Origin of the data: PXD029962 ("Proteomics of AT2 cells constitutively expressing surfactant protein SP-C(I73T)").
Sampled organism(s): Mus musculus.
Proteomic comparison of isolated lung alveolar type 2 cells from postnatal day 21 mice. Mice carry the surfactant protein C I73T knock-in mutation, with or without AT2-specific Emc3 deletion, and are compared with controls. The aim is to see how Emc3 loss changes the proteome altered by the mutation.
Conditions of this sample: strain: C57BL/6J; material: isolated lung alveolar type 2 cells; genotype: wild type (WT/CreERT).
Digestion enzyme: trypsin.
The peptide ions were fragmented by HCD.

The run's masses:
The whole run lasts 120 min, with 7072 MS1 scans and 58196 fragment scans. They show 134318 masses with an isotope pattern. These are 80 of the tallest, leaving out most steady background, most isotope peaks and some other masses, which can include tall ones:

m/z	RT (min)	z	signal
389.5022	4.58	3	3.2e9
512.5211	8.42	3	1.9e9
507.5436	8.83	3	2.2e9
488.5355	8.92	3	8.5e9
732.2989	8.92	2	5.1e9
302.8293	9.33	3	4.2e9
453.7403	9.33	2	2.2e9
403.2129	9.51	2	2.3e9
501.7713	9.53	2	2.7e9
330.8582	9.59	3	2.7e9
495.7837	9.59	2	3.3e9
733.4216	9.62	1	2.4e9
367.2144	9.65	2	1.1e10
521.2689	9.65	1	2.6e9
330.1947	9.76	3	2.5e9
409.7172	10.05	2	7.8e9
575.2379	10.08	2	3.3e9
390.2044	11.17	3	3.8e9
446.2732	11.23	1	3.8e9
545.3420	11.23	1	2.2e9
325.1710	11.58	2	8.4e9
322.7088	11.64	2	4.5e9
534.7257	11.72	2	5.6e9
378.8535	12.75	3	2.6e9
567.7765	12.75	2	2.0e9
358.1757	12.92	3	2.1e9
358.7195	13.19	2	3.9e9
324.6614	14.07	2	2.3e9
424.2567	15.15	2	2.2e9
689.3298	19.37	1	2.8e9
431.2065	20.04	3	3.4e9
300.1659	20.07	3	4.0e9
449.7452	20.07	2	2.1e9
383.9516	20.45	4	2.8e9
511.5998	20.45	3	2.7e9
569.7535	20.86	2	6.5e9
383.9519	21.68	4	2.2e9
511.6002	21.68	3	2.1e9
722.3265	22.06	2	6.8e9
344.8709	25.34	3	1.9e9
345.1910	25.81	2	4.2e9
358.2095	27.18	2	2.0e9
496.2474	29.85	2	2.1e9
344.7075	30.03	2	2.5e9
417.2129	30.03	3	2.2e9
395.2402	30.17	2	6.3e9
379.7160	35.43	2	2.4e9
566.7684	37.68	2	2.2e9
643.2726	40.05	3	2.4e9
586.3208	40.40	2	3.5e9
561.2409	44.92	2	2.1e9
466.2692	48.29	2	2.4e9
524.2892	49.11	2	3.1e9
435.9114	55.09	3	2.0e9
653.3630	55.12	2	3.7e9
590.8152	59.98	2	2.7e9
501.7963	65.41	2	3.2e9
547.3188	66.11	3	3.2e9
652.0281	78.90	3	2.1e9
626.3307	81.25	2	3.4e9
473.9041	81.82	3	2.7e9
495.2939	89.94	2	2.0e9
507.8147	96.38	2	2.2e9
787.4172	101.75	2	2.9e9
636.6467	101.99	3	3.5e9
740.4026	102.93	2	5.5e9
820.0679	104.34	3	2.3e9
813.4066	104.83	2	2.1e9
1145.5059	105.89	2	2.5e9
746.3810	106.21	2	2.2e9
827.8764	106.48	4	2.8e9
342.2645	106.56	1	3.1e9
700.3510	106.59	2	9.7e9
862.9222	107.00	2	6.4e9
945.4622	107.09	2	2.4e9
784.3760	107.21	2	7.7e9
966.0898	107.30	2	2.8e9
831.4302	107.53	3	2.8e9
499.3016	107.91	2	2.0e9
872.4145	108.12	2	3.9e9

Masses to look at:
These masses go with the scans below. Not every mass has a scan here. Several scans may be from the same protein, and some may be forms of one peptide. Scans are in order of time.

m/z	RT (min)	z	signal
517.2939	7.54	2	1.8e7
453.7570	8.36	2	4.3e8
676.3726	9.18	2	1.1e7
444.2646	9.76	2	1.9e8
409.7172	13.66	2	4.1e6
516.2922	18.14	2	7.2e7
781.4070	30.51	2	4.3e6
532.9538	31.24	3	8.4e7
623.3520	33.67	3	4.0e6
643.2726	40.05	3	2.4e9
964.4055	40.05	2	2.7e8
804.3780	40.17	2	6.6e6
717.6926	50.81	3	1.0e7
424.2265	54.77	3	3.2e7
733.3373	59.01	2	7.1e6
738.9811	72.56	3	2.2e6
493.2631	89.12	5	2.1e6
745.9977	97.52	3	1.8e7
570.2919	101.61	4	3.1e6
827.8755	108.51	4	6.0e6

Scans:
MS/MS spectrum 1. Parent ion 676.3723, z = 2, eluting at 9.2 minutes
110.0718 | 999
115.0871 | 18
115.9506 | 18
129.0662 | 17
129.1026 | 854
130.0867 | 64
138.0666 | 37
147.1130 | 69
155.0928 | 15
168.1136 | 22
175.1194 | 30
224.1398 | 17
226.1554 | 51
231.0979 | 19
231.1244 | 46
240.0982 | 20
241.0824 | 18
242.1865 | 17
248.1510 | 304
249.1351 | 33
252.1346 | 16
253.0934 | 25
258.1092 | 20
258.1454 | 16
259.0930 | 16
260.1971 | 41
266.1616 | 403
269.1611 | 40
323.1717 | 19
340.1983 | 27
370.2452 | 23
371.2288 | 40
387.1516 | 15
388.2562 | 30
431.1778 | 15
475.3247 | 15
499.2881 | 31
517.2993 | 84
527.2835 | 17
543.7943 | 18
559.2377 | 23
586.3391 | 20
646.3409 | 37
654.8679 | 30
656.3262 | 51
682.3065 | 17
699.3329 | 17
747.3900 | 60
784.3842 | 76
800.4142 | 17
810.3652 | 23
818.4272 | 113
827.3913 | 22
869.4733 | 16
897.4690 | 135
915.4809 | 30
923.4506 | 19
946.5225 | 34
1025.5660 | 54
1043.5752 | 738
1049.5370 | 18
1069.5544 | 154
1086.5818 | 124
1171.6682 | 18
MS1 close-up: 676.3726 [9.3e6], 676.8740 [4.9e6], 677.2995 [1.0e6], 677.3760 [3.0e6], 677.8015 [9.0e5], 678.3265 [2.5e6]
Fragment matches: y1 (147.1130), y2 (260.1971), y3 (388.2562), y4 (517.2993), y5 (646.3409), y6 (747.3900), y7 (818.4272), y9 (1086.5818), y9(2+) (543.7943), b2 (266.1616), y1-18 (129.1026), y1-17 (130.0867), y2-18 (242.1865), y3-18 (370.2452), y3-17 (371.2288), y4-18 (499.2881), y7-18 (800.4142), y9-17 (1069.5544), b2-18 (248.1510), b2-17 (249.1351), internal KP (226.1554), internal TE (231.0979), internal EQ-18 (240.0982), internal EE-18 (241.0824), internal EQ (258.1092), internal EE (259.0930), internal PK[+43.0058] (269.1611), internal PK[+43.0058]A (340.1983), internal EEQ (387.1516), internal ATEE (431.1778), internal PK[+43.0058]ATEE (699.3329), immonium H (110.0718)
Likeliest peptide: HKPK[+43.0058]ATEEQLK
Estimated probability: 0.60
Lower-ranked matches: anything else (0.40)
Source protein: Albumin (ALB, P02769, Bos taurus), a common contaminant, if the peptide is right

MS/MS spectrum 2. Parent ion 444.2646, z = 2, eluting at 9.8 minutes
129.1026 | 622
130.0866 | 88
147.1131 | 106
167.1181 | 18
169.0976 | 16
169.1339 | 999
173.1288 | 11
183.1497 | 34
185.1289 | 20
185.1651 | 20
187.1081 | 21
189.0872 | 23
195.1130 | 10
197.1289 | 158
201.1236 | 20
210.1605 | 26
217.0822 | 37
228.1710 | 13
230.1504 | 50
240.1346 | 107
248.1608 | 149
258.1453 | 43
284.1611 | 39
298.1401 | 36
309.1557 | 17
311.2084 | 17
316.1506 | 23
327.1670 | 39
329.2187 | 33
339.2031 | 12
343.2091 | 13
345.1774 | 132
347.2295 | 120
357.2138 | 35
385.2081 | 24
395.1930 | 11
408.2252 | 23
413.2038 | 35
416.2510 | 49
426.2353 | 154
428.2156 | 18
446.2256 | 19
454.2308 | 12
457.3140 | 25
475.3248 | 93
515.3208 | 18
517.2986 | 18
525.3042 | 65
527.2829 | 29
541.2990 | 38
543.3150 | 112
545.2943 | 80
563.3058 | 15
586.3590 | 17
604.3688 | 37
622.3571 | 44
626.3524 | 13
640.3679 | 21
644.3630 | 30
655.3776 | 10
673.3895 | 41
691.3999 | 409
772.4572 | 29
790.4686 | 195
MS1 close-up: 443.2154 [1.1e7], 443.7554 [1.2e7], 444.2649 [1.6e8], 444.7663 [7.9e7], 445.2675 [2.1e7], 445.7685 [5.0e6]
Fragment matches: y1 (147.1131), y2 (248.1608), y3 (347.2295), y4 (475.3248), y5 (604.3688), y6 (691.3999), y7 (790.4686), b2 (197.1289), b3 (284.1611), b4 (413.2038), b5 (541.2990), b6 (640.3679), y1-18 (129.1026), y1-17 (130.0866), y2-18 (230.1504), y3-18 (329.2187), y4-18 (457.3140), y5-18 (586.3590), y6-18 (673.3895), y7-18 (772.4572), b4-18 (395.1930), b6-18 (622.3571), a2 (169.1339), a4 (385.2081), internal VS-18 (169.0976), internal VT-28 (173.1288), internal VS (187.1081), internal SE-28 (189.0872), internal VT (201.1236), internal SE (217.0822), internal KV (228.1710), internal EK-18 (240.1346), internal EK (258.1453), internal VSE-18 (298.1401), internal VSE (316.1506), internal SEK-18 (327.1670), internal EKV-18 (339.2031), internal SEK (345.1774), internal EKV (357.2138)
Likeliest peptide: PVSEKVTK
Estimated probability: 0.99
Source protein: Albumin (ALB, P02769, Bos taurus), a common contaminant

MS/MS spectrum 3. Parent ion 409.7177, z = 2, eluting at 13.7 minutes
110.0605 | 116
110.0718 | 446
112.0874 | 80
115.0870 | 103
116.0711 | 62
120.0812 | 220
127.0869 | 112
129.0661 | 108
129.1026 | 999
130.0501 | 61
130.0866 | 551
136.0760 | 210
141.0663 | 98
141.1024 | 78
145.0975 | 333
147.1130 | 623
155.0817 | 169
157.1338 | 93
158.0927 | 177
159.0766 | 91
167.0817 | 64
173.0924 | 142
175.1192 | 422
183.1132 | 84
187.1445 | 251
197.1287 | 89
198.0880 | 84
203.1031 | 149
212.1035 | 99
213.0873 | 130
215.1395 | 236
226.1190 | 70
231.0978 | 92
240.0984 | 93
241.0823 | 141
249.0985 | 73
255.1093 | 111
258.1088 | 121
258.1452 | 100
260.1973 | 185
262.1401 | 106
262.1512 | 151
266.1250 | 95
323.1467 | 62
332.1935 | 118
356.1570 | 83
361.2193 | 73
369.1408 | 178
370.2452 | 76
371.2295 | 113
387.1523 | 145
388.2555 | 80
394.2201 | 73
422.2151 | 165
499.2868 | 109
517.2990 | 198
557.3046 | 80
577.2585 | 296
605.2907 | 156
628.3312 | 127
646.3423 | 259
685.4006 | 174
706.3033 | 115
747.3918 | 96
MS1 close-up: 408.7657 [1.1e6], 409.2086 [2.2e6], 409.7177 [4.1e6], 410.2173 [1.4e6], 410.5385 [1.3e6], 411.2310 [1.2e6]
Fragment matches: y1 (147.1130), y2 (260.1973), y3 (388.2555), y4 (517.2990), y5 (646.3423), y6 (747.3918), b2 (173.0924), y1-18 (129.1026), y1-17 (130.0866), y3-18 (370.2452), y3-17 (371.2295), y4-18 (499.2868), y5-18 (628.3312), b2-18 (155.0817), a2 (145.0975), internal EEQ-18 (369.1408), internal EEQ (387.1523)
Likeliest peptide: ATEEQLK
Estimated probability: 0.99
Source protein: Albumin (ALB, P02769, Bos taurus) (or a close relative), a common contaminant

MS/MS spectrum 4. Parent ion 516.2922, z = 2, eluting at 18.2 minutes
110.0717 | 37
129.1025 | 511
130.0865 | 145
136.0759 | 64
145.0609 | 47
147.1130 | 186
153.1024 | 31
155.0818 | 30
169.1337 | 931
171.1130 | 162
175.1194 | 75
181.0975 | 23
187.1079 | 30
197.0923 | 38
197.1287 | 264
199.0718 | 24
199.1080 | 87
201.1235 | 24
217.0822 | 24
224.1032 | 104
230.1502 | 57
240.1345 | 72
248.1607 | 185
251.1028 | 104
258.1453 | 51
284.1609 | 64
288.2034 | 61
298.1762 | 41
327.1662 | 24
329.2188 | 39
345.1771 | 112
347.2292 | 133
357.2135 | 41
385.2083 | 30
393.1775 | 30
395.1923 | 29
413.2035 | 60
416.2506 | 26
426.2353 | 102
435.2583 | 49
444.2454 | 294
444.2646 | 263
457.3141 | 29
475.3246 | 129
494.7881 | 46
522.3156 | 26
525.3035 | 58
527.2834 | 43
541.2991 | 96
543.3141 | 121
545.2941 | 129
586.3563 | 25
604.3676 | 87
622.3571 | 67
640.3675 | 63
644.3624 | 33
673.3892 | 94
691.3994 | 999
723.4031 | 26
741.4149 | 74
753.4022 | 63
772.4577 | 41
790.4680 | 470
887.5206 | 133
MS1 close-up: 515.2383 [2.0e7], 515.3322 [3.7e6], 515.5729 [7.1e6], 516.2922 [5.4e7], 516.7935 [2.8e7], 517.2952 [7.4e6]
Against scan 2, this peptide measures about 144.06 Da heavier. Recurring here: scan 2's y1, y2, y3, y4, y5, y6 and y7.
Fragment matches: y1 (147.1130), y2 (248.1607), y3 (347.2292), y4 (475.3246), y5 (604.3676), y6 (691.3994), y7 (790.4680), y8 (887.5206), y8(2+) (444.2646), b1 (145.0609), y1-18 (129.1025), y1-17 (130.0865), y2-18 (230.1502), y3-18 (329.2188), y4-18 (457.3141), y5-18 (586.3563), y6-18 (673.3892), y7-18 (772.4577), y8-18(2+) (435.2583), b2-18 (224.1032), internal PV-28 (169.1337), internal VS (187.1079), internal PV (197.1287), internal SE-18 (199.0718), internal VT (201.1235), internal SE (217.0822), internal EK-18 (240.1345), internal EK (258.1453), internal PVS (284.1609), internal SEK-18 (327.1662), internal SEK (345.1771), internal EKV (357.2135), internal PVSE (413.2035), internal VSEK (444.2454), internal PVSEK (541.2991), internal PVSEKV (640.3675)
Likeliest peptide: [+43.0058]-TPVSEKVTK
Estimated probability: 0.90
Source protein: Albumin (ALB, P02769, Bos taurus), a common contaminant

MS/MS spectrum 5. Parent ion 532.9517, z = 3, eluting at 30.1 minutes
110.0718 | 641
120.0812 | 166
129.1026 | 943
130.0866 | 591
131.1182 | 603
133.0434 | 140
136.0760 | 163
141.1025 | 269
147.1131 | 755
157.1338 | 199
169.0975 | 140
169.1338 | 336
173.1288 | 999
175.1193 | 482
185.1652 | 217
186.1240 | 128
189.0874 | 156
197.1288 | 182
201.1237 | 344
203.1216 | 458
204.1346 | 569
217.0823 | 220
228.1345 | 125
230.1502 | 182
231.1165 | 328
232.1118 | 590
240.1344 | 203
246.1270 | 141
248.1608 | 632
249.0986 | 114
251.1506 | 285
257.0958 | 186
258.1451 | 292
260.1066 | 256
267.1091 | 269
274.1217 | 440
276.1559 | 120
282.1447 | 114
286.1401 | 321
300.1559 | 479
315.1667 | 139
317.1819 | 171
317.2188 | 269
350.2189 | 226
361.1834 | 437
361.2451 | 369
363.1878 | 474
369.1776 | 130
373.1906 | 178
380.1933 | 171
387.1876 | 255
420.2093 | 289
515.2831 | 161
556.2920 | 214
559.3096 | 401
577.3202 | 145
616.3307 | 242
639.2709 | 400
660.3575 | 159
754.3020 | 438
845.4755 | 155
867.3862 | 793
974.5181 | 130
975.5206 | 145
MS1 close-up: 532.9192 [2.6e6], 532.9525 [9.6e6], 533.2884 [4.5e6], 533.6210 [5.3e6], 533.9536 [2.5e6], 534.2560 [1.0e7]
Fragment matches: no ion series assigned
Likeliest peptide: no confident match

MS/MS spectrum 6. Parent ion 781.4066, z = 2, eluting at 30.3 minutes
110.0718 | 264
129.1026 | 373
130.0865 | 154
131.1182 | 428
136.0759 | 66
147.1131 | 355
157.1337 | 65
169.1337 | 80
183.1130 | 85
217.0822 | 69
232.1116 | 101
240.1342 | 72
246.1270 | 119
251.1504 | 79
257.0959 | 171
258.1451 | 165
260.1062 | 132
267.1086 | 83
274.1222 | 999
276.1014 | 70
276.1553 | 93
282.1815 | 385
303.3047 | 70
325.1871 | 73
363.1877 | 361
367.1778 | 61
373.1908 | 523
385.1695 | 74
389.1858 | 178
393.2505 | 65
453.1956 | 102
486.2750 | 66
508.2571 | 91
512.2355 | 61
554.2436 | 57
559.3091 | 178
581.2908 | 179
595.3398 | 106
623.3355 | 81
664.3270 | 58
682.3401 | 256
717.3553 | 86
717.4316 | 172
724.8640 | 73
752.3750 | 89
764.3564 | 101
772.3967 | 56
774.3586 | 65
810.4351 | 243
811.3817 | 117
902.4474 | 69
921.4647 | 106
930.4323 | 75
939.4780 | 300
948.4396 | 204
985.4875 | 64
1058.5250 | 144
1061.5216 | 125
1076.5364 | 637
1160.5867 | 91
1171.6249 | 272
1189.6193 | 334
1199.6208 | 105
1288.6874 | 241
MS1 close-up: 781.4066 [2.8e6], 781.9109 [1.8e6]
Fragment matches: y1 (147.1131), y2 (276.1553), y3 (363.1877), y5 (559.3091), y8 (939.4780), y9 (1076.5364), y10 (1189.6193), y11 (1288.6874), y12(2+) (724.8640), b2 (274.1222), b3 (373.1908), b4 (486.2750), b5 (623.3355), b6 (774.3586), b7 (902.4474), b10 (1199.6208), y1-18 (129.1026), y1-17 (130.0865), y2-18 (258.1451), y8-18 (921.4647), y9-18 (1058.5250), b8-18 (985.4875), a2 (246.1270), a5 (595.3398), a10 (1171.6249), parent-18(2+) (772.3967), internal SE (217.0822), internal C[+57.0215]V-28 (232.1116), internal LH (251.1504), internal C[+57.0215]V (260.1062), immonium H (110.0718)
Likeliest peptide: LC[+57.0215]VLHEKTPVSEK with a sodium ion in place of a proton (+21.982 Da); the site is not settled
Estimated probability: 0.90
Source protein: Albumin (ALB, P02769, Bos taurus), a common contaminant

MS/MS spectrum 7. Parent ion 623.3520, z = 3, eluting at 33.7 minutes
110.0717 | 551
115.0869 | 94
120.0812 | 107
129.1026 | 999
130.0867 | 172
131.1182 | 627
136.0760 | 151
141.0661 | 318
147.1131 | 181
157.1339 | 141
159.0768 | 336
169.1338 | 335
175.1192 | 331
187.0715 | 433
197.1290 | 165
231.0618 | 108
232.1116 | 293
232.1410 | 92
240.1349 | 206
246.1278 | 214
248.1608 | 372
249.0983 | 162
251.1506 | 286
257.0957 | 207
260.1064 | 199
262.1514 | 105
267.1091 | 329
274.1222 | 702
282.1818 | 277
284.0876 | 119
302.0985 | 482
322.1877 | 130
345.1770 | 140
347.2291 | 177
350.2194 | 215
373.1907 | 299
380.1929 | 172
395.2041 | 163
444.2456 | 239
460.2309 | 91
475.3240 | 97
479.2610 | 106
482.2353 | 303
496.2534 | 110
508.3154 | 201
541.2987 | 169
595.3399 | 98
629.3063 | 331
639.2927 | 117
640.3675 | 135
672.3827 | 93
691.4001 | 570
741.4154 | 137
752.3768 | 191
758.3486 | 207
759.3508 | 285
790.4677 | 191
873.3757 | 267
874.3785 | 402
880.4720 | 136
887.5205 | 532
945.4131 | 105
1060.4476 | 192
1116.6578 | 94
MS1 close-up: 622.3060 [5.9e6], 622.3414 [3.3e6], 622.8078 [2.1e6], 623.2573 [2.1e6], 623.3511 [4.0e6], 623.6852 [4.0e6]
Relative to scan 2, the neutral mass is about 980.52 Da heavier. Shared peaks include that scan's y1, y2, y3, y4, y6 and y7.
Fragment matches: y1 (147.1131), y2 (248.1608), y3 (347.2291), y4 (475.3240), y6 (691.4001), y7 (790.4677), y8 (887.5205), y10 (1116.6578), b2 (274.1222), b3 (373.1907), b6 (752.3768), b7 (880.4720), y1-18 (129.1026), y1-17 (130.0867), a2 (246.1278), internal SEK (345.1770), internal VLH (350.2194), internal LHE (380.1929), internal HEK (395.2041), internal VSEK (444.2456), internal VLHE (479.2610), internal HEKT (496.2534), internal PVSEK (541.2987), internal PVSEKV (640.3675), immonium H (110.0717)
Likeliest peptide: LC[+57.0215]VLHEKTPVSEKVTK
Estimated probability: 0.99
Source protein: Albumin (ALB, P02769, Bos taurus), a common contaminant
Likely co-fragmented peptide: ADDADEFGYSR (2+), giving y1 (175.1192), b2 (187.0715), y2 (262.1514), b3 (302.0985), y4 (482.2353), y5 (629.3063), y6 (758.3486), y7 (873.3757)

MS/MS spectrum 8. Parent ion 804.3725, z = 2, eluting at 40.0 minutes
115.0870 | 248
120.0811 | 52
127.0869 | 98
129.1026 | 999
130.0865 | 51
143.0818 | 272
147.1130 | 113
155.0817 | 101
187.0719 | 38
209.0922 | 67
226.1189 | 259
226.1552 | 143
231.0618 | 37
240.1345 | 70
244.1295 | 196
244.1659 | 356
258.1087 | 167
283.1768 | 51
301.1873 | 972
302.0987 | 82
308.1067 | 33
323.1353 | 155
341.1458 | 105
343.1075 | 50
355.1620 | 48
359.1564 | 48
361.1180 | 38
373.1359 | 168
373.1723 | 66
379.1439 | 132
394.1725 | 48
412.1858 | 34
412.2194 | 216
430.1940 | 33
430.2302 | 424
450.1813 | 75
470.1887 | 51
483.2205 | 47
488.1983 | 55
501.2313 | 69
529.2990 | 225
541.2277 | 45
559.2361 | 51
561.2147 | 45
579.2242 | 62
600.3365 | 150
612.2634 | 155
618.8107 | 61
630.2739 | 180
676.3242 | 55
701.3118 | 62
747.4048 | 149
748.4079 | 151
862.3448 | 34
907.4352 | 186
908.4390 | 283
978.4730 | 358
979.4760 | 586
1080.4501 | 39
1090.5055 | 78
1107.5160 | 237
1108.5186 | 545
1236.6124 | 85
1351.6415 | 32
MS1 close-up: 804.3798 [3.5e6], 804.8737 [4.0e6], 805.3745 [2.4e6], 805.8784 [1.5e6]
Fragment matches: y1 (147.1130), y2 (244.1659), y3 (301.1873), y4 (430.2302), y5 (529.2990), y6 (600.3365), y7 (747.4048), y8 (907.4352), y9 (978.4730), y10 (1107.5160), b2 (143.0818), b3 (258.1087), b4 (373.1359), b5 (501.2313), b6 (630.2739), b7 (701.3118), y1-18 (129.1026), y1-17 (130.0865), y2-18 (226.1552), y3-18 (283.1768), y4-18 (412.2194), b5-18 (483.2205), b6-18 (612.2634), a2 (115.0870), internal GP-28 (127.0869), internal GP (155.0817), internal AD (187.0719), internal DD (231.0618), internal DK (244.1295), internal ADD (302.0987), internal C[+57.0215]F (308.1067), internal EAC[+57.0215]-18 (343.1075), internal DKE-18 (355.1620), internal DDK (359.1564), internal EAC[+57.0215] (361.1180), internal DKE (373.1723), internal AC[+57.0215]F (379.1439), internal ADDK (430.1940), internal AC[+57.0215]FA (450.1813), internal DDKE (488.1983), immonium F (120.0811)
Likeliest peptide: AADDKEAC[+57.0215]FAVEGPK
Estimated probability: 0.99
Source protein: Albumin (ALB, P02769, Bos taurus), a common contaminant

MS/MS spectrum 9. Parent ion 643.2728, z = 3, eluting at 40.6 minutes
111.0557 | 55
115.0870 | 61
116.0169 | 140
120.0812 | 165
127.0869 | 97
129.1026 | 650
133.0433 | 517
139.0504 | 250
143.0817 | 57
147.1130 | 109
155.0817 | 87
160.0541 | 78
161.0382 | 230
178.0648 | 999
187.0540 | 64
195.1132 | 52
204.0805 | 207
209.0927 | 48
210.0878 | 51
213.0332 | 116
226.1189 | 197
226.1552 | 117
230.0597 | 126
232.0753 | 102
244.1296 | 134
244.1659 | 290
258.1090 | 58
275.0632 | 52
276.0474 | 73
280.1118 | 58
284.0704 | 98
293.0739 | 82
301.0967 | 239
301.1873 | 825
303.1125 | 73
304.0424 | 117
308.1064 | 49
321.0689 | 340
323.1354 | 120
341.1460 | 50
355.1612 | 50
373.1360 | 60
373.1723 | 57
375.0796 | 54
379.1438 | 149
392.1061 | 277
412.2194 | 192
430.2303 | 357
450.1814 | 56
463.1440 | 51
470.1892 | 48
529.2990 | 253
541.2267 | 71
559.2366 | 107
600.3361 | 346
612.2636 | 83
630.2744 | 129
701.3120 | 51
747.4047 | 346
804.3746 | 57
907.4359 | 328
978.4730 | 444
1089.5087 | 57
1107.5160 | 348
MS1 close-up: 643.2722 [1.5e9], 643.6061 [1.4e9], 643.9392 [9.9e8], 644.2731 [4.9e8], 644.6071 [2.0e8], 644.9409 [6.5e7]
Compared with scan 8, the neutral mass is about 320.07 Da heavier. Shared peaks include that scan's y3, y4, y5, y6, y7, y8, y9 and y10. Shifted by that mass: that scan's b2 to 463.1440 (b4 here).
Fragment matches: y1 (147.1130), y2 (244.1659), y3 (301.1873), y4 (430.2303), y5 (529.2990), y6 (600.3361), y7 (747.4047), y8 (907.4359), y9 (978.4730), y10 (1107.5160), y15(2+) (804.3746), b2 (321.0689), b3 (392.1061), b4 (463.1440), y1-18 (129.1026), y2-18 (226.1552), y4-18 (412.2194), y10-18 (1089.5087), a1 (133.0433), a2 (293.0739), internal AA-28 (115.0870), internal GP-28 (127.0869), internal AA (143.0817), internal GP (155.0817), internal C[+57.0215]A-28 (204.0805), internal C[+57.0215]A (232.0753), internal DK (244.1296), internal AAD (258.1090), internal C[+57.0215]F-28 (280.1118), internal C[+57.0215]AA (303.1125), internal C[+57.0215]F (308.1064), internal DKE-18 (355.1612), internal AADD (373.1360), internal DKE (373.1723), internal AC[+57.0215]F (379.1438), internal AC[+57.0215]FA (450.1814), immonium F (120.0812)
Likeliest peptide: C[+57.0215]C[+57.0215]AADDKEAC[+57.0215]FAVEGPK
Estimated probability: 0.99
Source protein: Albumin (ALB, P02769, Bos taurus), a common contaminant

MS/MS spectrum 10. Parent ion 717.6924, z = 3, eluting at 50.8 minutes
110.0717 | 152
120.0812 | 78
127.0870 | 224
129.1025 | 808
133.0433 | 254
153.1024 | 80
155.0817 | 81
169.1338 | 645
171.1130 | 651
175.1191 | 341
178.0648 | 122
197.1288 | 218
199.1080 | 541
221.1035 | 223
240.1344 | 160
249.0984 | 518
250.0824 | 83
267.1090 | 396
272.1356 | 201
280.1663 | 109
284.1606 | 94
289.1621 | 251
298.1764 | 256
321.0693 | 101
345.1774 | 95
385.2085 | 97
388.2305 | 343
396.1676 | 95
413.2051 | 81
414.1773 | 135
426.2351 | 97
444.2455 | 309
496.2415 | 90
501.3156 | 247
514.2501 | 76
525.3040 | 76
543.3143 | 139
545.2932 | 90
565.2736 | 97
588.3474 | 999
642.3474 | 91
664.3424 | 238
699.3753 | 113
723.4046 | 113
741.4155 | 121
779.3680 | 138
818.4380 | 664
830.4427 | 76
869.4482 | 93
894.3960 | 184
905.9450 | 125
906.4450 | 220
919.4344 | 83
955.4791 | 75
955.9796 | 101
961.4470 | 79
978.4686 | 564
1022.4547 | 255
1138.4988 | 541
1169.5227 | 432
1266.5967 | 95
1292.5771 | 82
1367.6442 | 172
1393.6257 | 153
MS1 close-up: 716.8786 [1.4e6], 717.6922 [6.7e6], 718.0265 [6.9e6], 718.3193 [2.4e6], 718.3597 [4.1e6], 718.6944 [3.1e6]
Fragment matches: y1 (175.1191), y2 (289.1621), y3 (388.2305), y4 (501.3156), y5 (588.3474), y7 (818.4380), y8 (978.4686), y9 (1138.4988), b2 (199.1080), b3 (298.1764), b4 (385.2085), b5 (514.2501), b6 (642.3474), b7 (741.4155), y2-17 (272.1356), y6-18 (699.3753), y8-17 (961.4470), y10-17 (1292.5771), y11-17 (1393.6257), b3-18 (280.1663), b5-18 (496.2415), b7-18 (723.4046), a2 (171.1130), internal PV-28 (169.1338), internal PV (197.1288), internal PVS (284.1606), internal C[+57.0215]C[+57.0215] (321.0693), internal SEK (345.1774), internal PVSE (413.2051), internal VSEK (444.2455), immonium C(cam) (133.0433)
Likeliest peptide: TPVSEKVTK[+43.0058]C[+57.0215]C[+57.0215]TESLVNR
Estimated probability: 0.85
Lower-ranked matches: anything else (0.15)
Source protein: Albumin (ALB, P02769, Bos taurus), a common contaminant

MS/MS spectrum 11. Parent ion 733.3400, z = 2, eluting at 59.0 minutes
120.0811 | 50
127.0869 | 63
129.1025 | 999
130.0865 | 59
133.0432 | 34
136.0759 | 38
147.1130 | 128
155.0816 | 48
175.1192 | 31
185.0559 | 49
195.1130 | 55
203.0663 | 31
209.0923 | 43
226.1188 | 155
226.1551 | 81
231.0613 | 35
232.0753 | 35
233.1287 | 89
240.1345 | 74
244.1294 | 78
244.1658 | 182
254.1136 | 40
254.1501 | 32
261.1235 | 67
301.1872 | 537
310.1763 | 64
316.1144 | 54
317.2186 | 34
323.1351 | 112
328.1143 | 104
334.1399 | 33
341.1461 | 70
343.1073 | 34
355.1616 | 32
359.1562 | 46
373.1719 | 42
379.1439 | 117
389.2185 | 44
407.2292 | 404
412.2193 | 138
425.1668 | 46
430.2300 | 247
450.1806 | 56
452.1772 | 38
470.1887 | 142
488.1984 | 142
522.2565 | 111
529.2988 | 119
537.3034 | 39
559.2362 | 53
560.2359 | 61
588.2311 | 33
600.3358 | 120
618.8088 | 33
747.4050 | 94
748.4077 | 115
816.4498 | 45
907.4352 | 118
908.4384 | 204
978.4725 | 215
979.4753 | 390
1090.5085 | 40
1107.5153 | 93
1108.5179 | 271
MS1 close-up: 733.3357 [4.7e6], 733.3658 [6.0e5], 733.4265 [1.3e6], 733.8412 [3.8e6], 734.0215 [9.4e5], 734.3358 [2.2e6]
Against scan 8, this peptide measures about 142.06 Da lighter. The peaks in common include scan 8's y3, y4, y5, y6, y7, y8, y9 and y10. Shifted by that mass: scan 8's b5 to 359.1562 (b3 here), b6 to 488.1984 (b4 here), b7 to 559.2362 (b5 here).
Fragment matches: y1 (147.1130), y2 (244.1658), y3 (301.1872), y4 (430.2300), y5 (529.2988), y6 (600.3358), y7 (747.4050), y8 (907.4352), y9 (978.4725), y10 (1107.5153), b2 (231.0613), b3 (359.1562), b4 (488.1984), b5 (559.2362), y1-18 (129.1025), y1-17 (130.0865), y2-18 (226.1551), y4-18 (412.2193), b3-18 (341.1461), b4-18 (470.1887), a2 (203.0663), internal DKE-18 (355.1616), internal DKE (373.1719), internal AC[+57.0215]F (379.1439), internal AC[+57.0215]FA (450.1806), immonium F (120.0811), immonium C(cam) (133.0432)
Likeliest peptide: DDKEAC[+57.0215]FAVEGPK
Estimated probability: 0.99
Source protein: Albumin (ALB, P02769, Bos taurus), a common contaminant

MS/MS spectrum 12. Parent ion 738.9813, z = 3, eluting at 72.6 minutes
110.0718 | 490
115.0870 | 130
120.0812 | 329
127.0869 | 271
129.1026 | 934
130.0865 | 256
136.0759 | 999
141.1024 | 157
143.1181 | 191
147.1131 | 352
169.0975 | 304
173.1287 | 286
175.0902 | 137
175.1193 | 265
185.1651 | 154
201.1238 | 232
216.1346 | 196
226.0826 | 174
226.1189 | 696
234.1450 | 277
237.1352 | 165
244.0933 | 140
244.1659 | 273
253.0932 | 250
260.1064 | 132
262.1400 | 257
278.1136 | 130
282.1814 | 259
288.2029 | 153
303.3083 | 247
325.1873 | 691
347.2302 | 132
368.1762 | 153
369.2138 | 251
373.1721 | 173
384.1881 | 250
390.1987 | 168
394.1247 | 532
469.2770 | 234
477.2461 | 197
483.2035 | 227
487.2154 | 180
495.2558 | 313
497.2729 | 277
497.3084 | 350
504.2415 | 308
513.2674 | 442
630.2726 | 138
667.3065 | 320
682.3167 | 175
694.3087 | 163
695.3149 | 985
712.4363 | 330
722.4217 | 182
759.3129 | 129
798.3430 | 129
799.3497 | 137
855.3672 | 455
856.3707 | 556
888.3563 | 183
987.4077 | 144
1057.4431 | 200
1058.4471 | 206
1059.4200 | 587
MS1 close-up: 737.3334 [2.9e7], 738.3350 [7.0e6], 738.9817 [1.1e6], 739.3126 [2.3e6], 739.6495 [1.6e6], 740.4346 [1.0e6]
Fragment matches: y1 (147.1131), y2 (262.1400), y3 (390.1987), y4 (504.2415), y5 (667.3065), y6 (798.3430), y7 (855.3672), y9 (1057.4431), b3 (368.1762), b4 (483.2035), b5 (630.2726), b6 (759.3129), b7 (888.3563), b10 (1059.4200), y1-18 (129.1026), y1-17 (130.0865), y3-17 (373.1721), y4-17 (487.2154), internal EGG-18 (226.0826), internal EGG (244.0933), internal AMG (260.1064), immonium H (110.0718), immonium F (120.0812), immonium Y (136.0759), y9 M+1 (1058.4471)
Likeliest peptide: MVHDFEEGGGVAMGMYNQDK
Estimated probability: 0.99
Source protein: Isocitrate dehydrogenase [NADP] cytoplasmic (Idh1, O88844)

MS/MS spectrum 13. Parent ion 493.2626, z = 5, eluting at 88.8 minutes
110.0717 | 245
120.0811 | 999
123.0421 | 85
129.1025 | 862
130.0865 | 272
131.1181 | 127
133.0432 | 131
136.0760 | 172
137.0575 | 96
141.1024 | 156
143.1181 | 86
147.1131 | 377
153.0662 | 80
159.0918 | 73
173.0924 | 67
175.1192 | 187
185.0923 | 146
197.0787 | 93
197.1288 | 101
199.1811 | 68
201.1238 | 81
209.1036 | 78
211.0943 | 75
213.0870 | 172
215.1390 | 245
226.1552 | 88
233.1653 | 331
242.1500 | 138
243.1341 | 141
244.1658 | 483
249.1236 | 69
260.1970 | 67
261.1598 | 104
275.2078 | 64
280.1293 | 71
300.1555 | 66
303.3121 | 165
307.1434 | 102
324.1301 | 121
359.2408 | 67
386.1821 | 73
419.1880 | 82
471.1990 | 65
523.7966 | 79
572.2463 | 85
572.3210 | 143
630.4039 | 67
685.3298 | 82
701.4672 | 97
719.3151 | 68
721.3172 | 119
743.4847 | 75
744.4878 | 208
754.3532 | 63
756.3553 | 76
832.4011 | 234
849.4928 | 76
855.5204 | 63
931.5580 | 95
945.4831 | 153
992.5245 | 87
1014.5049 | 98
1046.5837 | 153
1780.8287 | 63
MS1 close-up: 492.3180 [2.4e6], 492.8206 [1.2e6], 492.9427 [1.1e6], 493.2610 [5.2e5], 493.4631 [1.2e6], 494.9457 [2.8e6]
Fragment matches: y1 (147.1131), y2 (275.2078), y5 (701.4672), y7 (931.5580), y8 (1046.5837), y8(2+) (523.7966), y9(2+) (572.3210), b2 (261.1598), b7 (832.4011), b8 (945.4831), y1-18 (129.1025), y1-17 (130.0865), a2 (233.1653), internal ADI (300.1555), internal HAD (324.1301), internal TFH (386.1821), internal FHAD (471.1990), internal PDTEK[+57.0215]Q (756.3553), immonium H (110.0717), immonium F (120.0811), immonium C(cam) (133.0432)
Likeliest peptide: LFTFHADIC[+57.0215]TLPDTEK[+57.0215]QIKK
Estimated probability: 0.35
Lower-ranked matches: anything else (0.65)
Source protein: Albumin (ALB, P02769, Bos taurus), a common contaminant, if the peptide is right

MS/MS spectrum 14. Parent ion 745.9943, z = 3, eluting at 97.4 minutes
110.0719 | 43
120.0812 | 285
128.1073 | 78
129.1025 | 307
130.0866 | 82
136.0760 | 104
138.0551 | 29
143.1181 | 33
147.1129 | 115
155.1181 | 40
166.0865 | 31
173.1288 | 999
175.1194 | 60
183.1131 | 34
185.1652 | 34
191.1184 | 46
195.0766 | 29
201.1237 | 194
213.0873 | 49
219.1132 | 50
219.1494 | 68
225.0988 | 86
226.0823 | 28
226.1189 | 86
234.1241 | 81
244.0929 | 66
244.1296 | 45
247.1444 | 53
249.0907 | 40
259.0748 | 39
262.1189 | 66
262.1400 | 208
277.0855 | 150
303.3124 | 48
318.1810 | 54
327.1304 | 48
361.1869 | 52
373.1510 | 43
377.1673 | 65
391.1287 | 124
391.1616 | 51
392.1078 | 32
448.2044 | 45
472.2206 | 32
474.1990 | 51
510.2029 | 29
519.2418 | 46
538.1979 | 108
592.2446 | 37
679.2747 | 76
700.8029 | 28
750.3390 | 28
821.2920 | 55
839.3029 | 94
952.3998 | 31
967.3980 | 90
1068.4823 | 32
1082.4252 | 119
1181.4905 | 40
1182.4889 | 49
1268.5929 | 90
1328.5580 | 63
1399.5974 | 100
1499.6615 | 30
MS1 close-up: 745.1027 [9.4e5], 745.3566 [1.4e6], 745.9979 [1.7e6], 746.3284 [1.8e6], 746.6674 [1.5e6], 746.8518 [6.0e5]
Fragment matches: y1 (147.1129), y2 (262.1400), y3 (377.1673), y4 (448.2044), y5 (519.2418), y6 (679.2747), y7 (839.3029), y8 (967.3980), y9 (1082.4252), y10 (1181.4905), y11 (1328.5580), y12 (1399.5974), b2 (201.1237), y1-18 (129.1025), y1-17 (130.0866), y2-18 (244.1296), y7-18 (821.2920), b2-18 (183.1131), a2 (173.1288), internal AF-28 (191.1184), internal AF (219.1132), internal FV-28 (219.1494), internal EN-18 (226.0823), internal NF-28 (234.1241), internal EN (244.0929), internal FV (247.1444), internal M[+15.9949]E-28 (249.0907), internal M[+15.9949]E-18 (259.0748), internal NF (262.1189), internal M[+15.9949]E (277.0855), internal FVA (318.1810), internal NFV (361.1869), internal ENF-18 (373.1510), internal M[+15.9949]EN (391.1287), internal ENF (391.1616), internal C[+57.0215]C[+57.0215]A (392.1078), internal M[+15.9949]ENF (538.1979), immonium F (120.0812), y10 M+1 (1182.4889)
Likeliest peptide: TVM[+15.9949]ENFVAFVDKC[+57.0215]C[+57.0215]AADDK
Estimated probability: 0.90
Source protein: Albumin (ALB, P02769, Bos taurus), a common contaminant

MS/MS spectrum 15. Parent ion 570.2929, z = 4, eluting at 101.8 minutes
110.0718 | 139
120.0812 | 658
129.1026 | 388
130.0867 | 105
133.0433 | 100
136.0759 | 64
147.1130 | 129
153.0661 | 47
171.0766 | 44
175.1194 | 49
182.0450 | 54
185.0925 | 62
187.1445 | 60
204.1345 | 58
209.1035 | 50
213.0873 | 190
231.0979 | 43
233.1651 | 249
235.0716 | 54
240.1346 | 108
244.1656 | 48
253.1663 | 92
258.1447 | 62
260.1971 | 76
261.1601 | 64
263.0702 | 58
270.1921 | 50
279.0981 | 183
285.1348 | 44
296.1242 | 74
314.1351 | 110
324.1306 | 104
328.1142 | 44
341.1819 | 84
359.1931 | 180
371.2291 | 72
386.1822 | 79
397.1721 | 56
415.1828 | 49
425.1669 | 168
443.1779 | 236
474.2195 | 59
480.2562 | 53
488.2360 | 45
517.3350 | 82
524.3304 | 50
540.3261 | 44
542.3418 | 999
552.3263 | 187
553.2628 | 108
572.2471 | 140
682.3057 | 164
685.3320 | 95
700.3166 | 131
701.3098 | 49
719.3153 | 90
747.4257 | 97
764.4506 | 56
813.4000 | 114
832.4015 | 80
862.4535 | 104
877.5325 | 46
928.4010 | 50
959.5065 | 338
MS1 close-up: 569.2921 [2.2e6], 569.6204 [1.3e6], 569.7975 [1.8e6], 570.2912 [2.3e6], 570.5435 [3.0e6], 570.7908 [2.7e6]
Fragment matches: y1 (147.1130), y2 (260.1971), y4 (517.3350), y6 (747.4257), y7 (862.4535), y8 (959.5065), y8(2+) (480.2562), b2 (261.1601), b6(2+) (359.1931), b7 (832.4015), b9(2+) (553.2628), y1-18 (129.1026), y1-17 (130.0867), y3-18 (371.2291), a2 (233.1651), internal PDT-18 (296.1242), internal PDT (314.1351), internal HAD (324.1306), internal TFH (386.1822), internal PDTE (443.1779), internal DTEK (474.2195), internal TEKQ[+0.9840] (488.2360), internal PDTEKQ[+0.9840] (700.3166), immonium H (110.0718), immonium F (120.0812), immonium C(cam) (133.0433)
Likeliest peptide: LFTFHADIC[+57.0215]TLPDTEKQ[+0.9840]IK
Estimated probability: 0.90
Source protein: Albumin (ALB, P02769, Bos taurus), a common contaminant

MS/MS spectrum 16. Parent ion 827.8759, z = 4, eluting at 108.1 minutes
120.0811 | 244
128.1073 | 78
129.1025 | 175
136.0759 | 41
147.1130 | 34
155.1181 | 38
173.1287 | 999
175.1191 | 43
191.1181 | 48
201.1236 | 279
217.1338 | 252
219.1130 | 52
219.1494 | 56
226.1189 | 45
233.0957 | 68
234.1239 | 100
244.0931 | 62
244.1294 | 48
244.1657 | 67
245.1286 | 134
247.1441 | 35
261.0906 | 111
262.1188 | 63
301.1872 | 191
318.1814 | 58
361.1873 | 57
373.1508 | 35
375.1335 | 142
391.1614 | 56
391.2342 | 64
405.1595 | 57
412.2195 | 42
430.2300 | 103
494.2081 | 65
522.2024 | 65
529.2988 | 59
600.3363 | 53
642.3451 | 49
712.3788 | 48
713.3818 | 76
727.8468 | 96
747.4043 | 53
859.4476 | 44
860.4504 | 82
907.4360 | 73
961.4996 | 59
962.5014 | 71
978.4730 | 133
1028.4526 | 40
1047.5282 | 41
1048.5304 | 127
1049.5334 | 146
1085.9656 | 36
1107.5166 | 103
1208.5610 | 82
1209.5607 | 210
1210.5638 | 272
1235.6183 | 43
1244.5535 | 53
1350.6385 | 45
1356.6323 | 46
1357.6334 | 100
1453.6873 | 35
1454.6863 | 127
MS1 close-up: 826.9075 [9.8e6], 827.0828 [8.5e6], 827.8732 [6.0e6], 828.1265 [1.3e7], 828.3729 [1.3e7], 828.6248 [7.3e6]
Relative to scan 9, this peptide measures about 1380.68 Da heavier. The peaks in common include scan 9's y3, y4, y5, y6, y7, y8, y9 and y10.
Fragment matches: y1 (147.1130), y2 (244.1657), y3 (301.1872), y4 (430.2300), y5 (529.2988), y6 (600.3363), y7 (747.4043), y8 (907.4360), y9 (978.4730), y10 (1107.5166), y11 (1235.6183), y12 (1350.6385), y18(2+) (1028.4526), y19(2+) (1085.9656), y22(2+) (1244.5535), b2 (201.1236), y1-18 (129.1025), y4-18 (412.2195), a2 (173.1287), internal AF-28 (191.1181), internal AF (219.1130), internal FV-28 (219.1494), internal ME-28 (233.0957), internal NF-28 (234.1239), internal EN (244.0931), internal DK (244.1294), internal FV (247.1441), internal ME (261.0906), internal NF (262.1188), internal FVA (318.1814), internal NFV (361.1873), internal ENF-18 (373.1508), internal MEN (375.1335), internal ENF (391.1614), internal MENF (522.2024), immonium F (120.0811)
Likeliest peptide: TVMENFVAFVDKC[+57.0215]C[+57.0215]AADDKEAC[+57.0215]FAVEGPK
Estimated probability: 0.99
Source protein: Albumin (ALB, P02769, Bos taurus), a common contaminant

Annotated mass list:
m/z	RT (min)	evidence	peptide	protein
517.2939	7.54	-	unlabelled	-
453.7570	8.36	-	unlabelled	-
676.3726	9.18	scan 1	HKPK[+43.0058]ATEEQLK (uncertain)	ALB of Bos taurus, a contaminant, if the peptide is right
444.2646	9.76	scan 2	PVSEKVTK	ALB of Bos taurus, a contaminant
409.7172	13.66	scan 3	ATEEQLK	ALB of Bos taurus (or a close relative), a contaminant
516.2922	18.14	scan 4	[+43.0058]-TPVSEKVTK	ALB of Bos taurus, a contaminant
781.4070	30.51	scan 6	LC[+57.0215]VLHEKTPVSEK and a sodium ion in place of a proton (+21.982 Da), position not fixed by the fragments	ALB of Bos taurus, a contaminant
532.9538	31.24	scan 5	unlabelled	-
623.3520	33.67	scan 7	LC[+57.0215]VLHEKTPVSEKVTK	ALB of Bos taurus, a contaminant
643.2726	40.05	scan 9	C[+57.0215]C[+57.0215]AADDKEAC[+57.0215]FAVEGPK	ALB of Bos taurus, a contaminant
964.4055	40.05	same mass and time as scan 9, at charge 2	C[+57.0215]C[+57.0215]AADDKEAC[+57.0215]FAVEGPK	ALB of Bos taurus, a contaminant
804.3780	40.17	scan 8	AADDKEAC[+57.0215]FAVEGPK	ALB of Bos taurus, a contaminant
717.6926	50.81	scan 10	TPVSEKVTK[+43.0058]C[+57.0215]C[+57.0215]TESLVNR	ALB of Bos taurus, a contaminant
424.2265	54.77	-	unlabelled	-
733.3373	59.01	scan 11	DDKEAC[+57.0215]FAVEGPK	ALB of Bos taurus, a contaminant
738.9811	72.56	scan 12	MVHDFEEGGGVAMGMYNQDK	Idh1
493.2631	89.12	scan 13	LFTFHADIC[+57.0215]TLPDTEK[+57.0215]QIKK (only a guess)	ALB of Bos taurus, a contaminant, if the peptide is right
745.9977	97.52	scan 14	TVM[+15.9949]ENFVAFVDKC[+57.0215]C[+57.0215]AADDK	ALB of Bos taurus, a contaminant
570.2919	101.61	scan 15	LFTFHADIC[+57.0215]TLPDTEKQ[+0.9840]IK	ALB of Bos taurus, a contaminant
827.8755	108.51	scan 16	TVMENFVAFVDKC[+57.0215]C[+57.0215]AADDKEAC[+57.0215]FAVEGPK	ALB of Bos taurus, a contaminant

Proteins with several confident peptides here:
- Scans 2, 3, 4, 6, 7, 8, 9, 10, 11, 14, 15 and 16: 12 peptides of Albumin (ALB, P02769, Bos taurus), a common contaminant. These scans cover residues 483-507, 529-547 and 562-597 of its 607 residues. 1 of the peptides could also come from a close relative. Scans 1 and 13 may belong here too.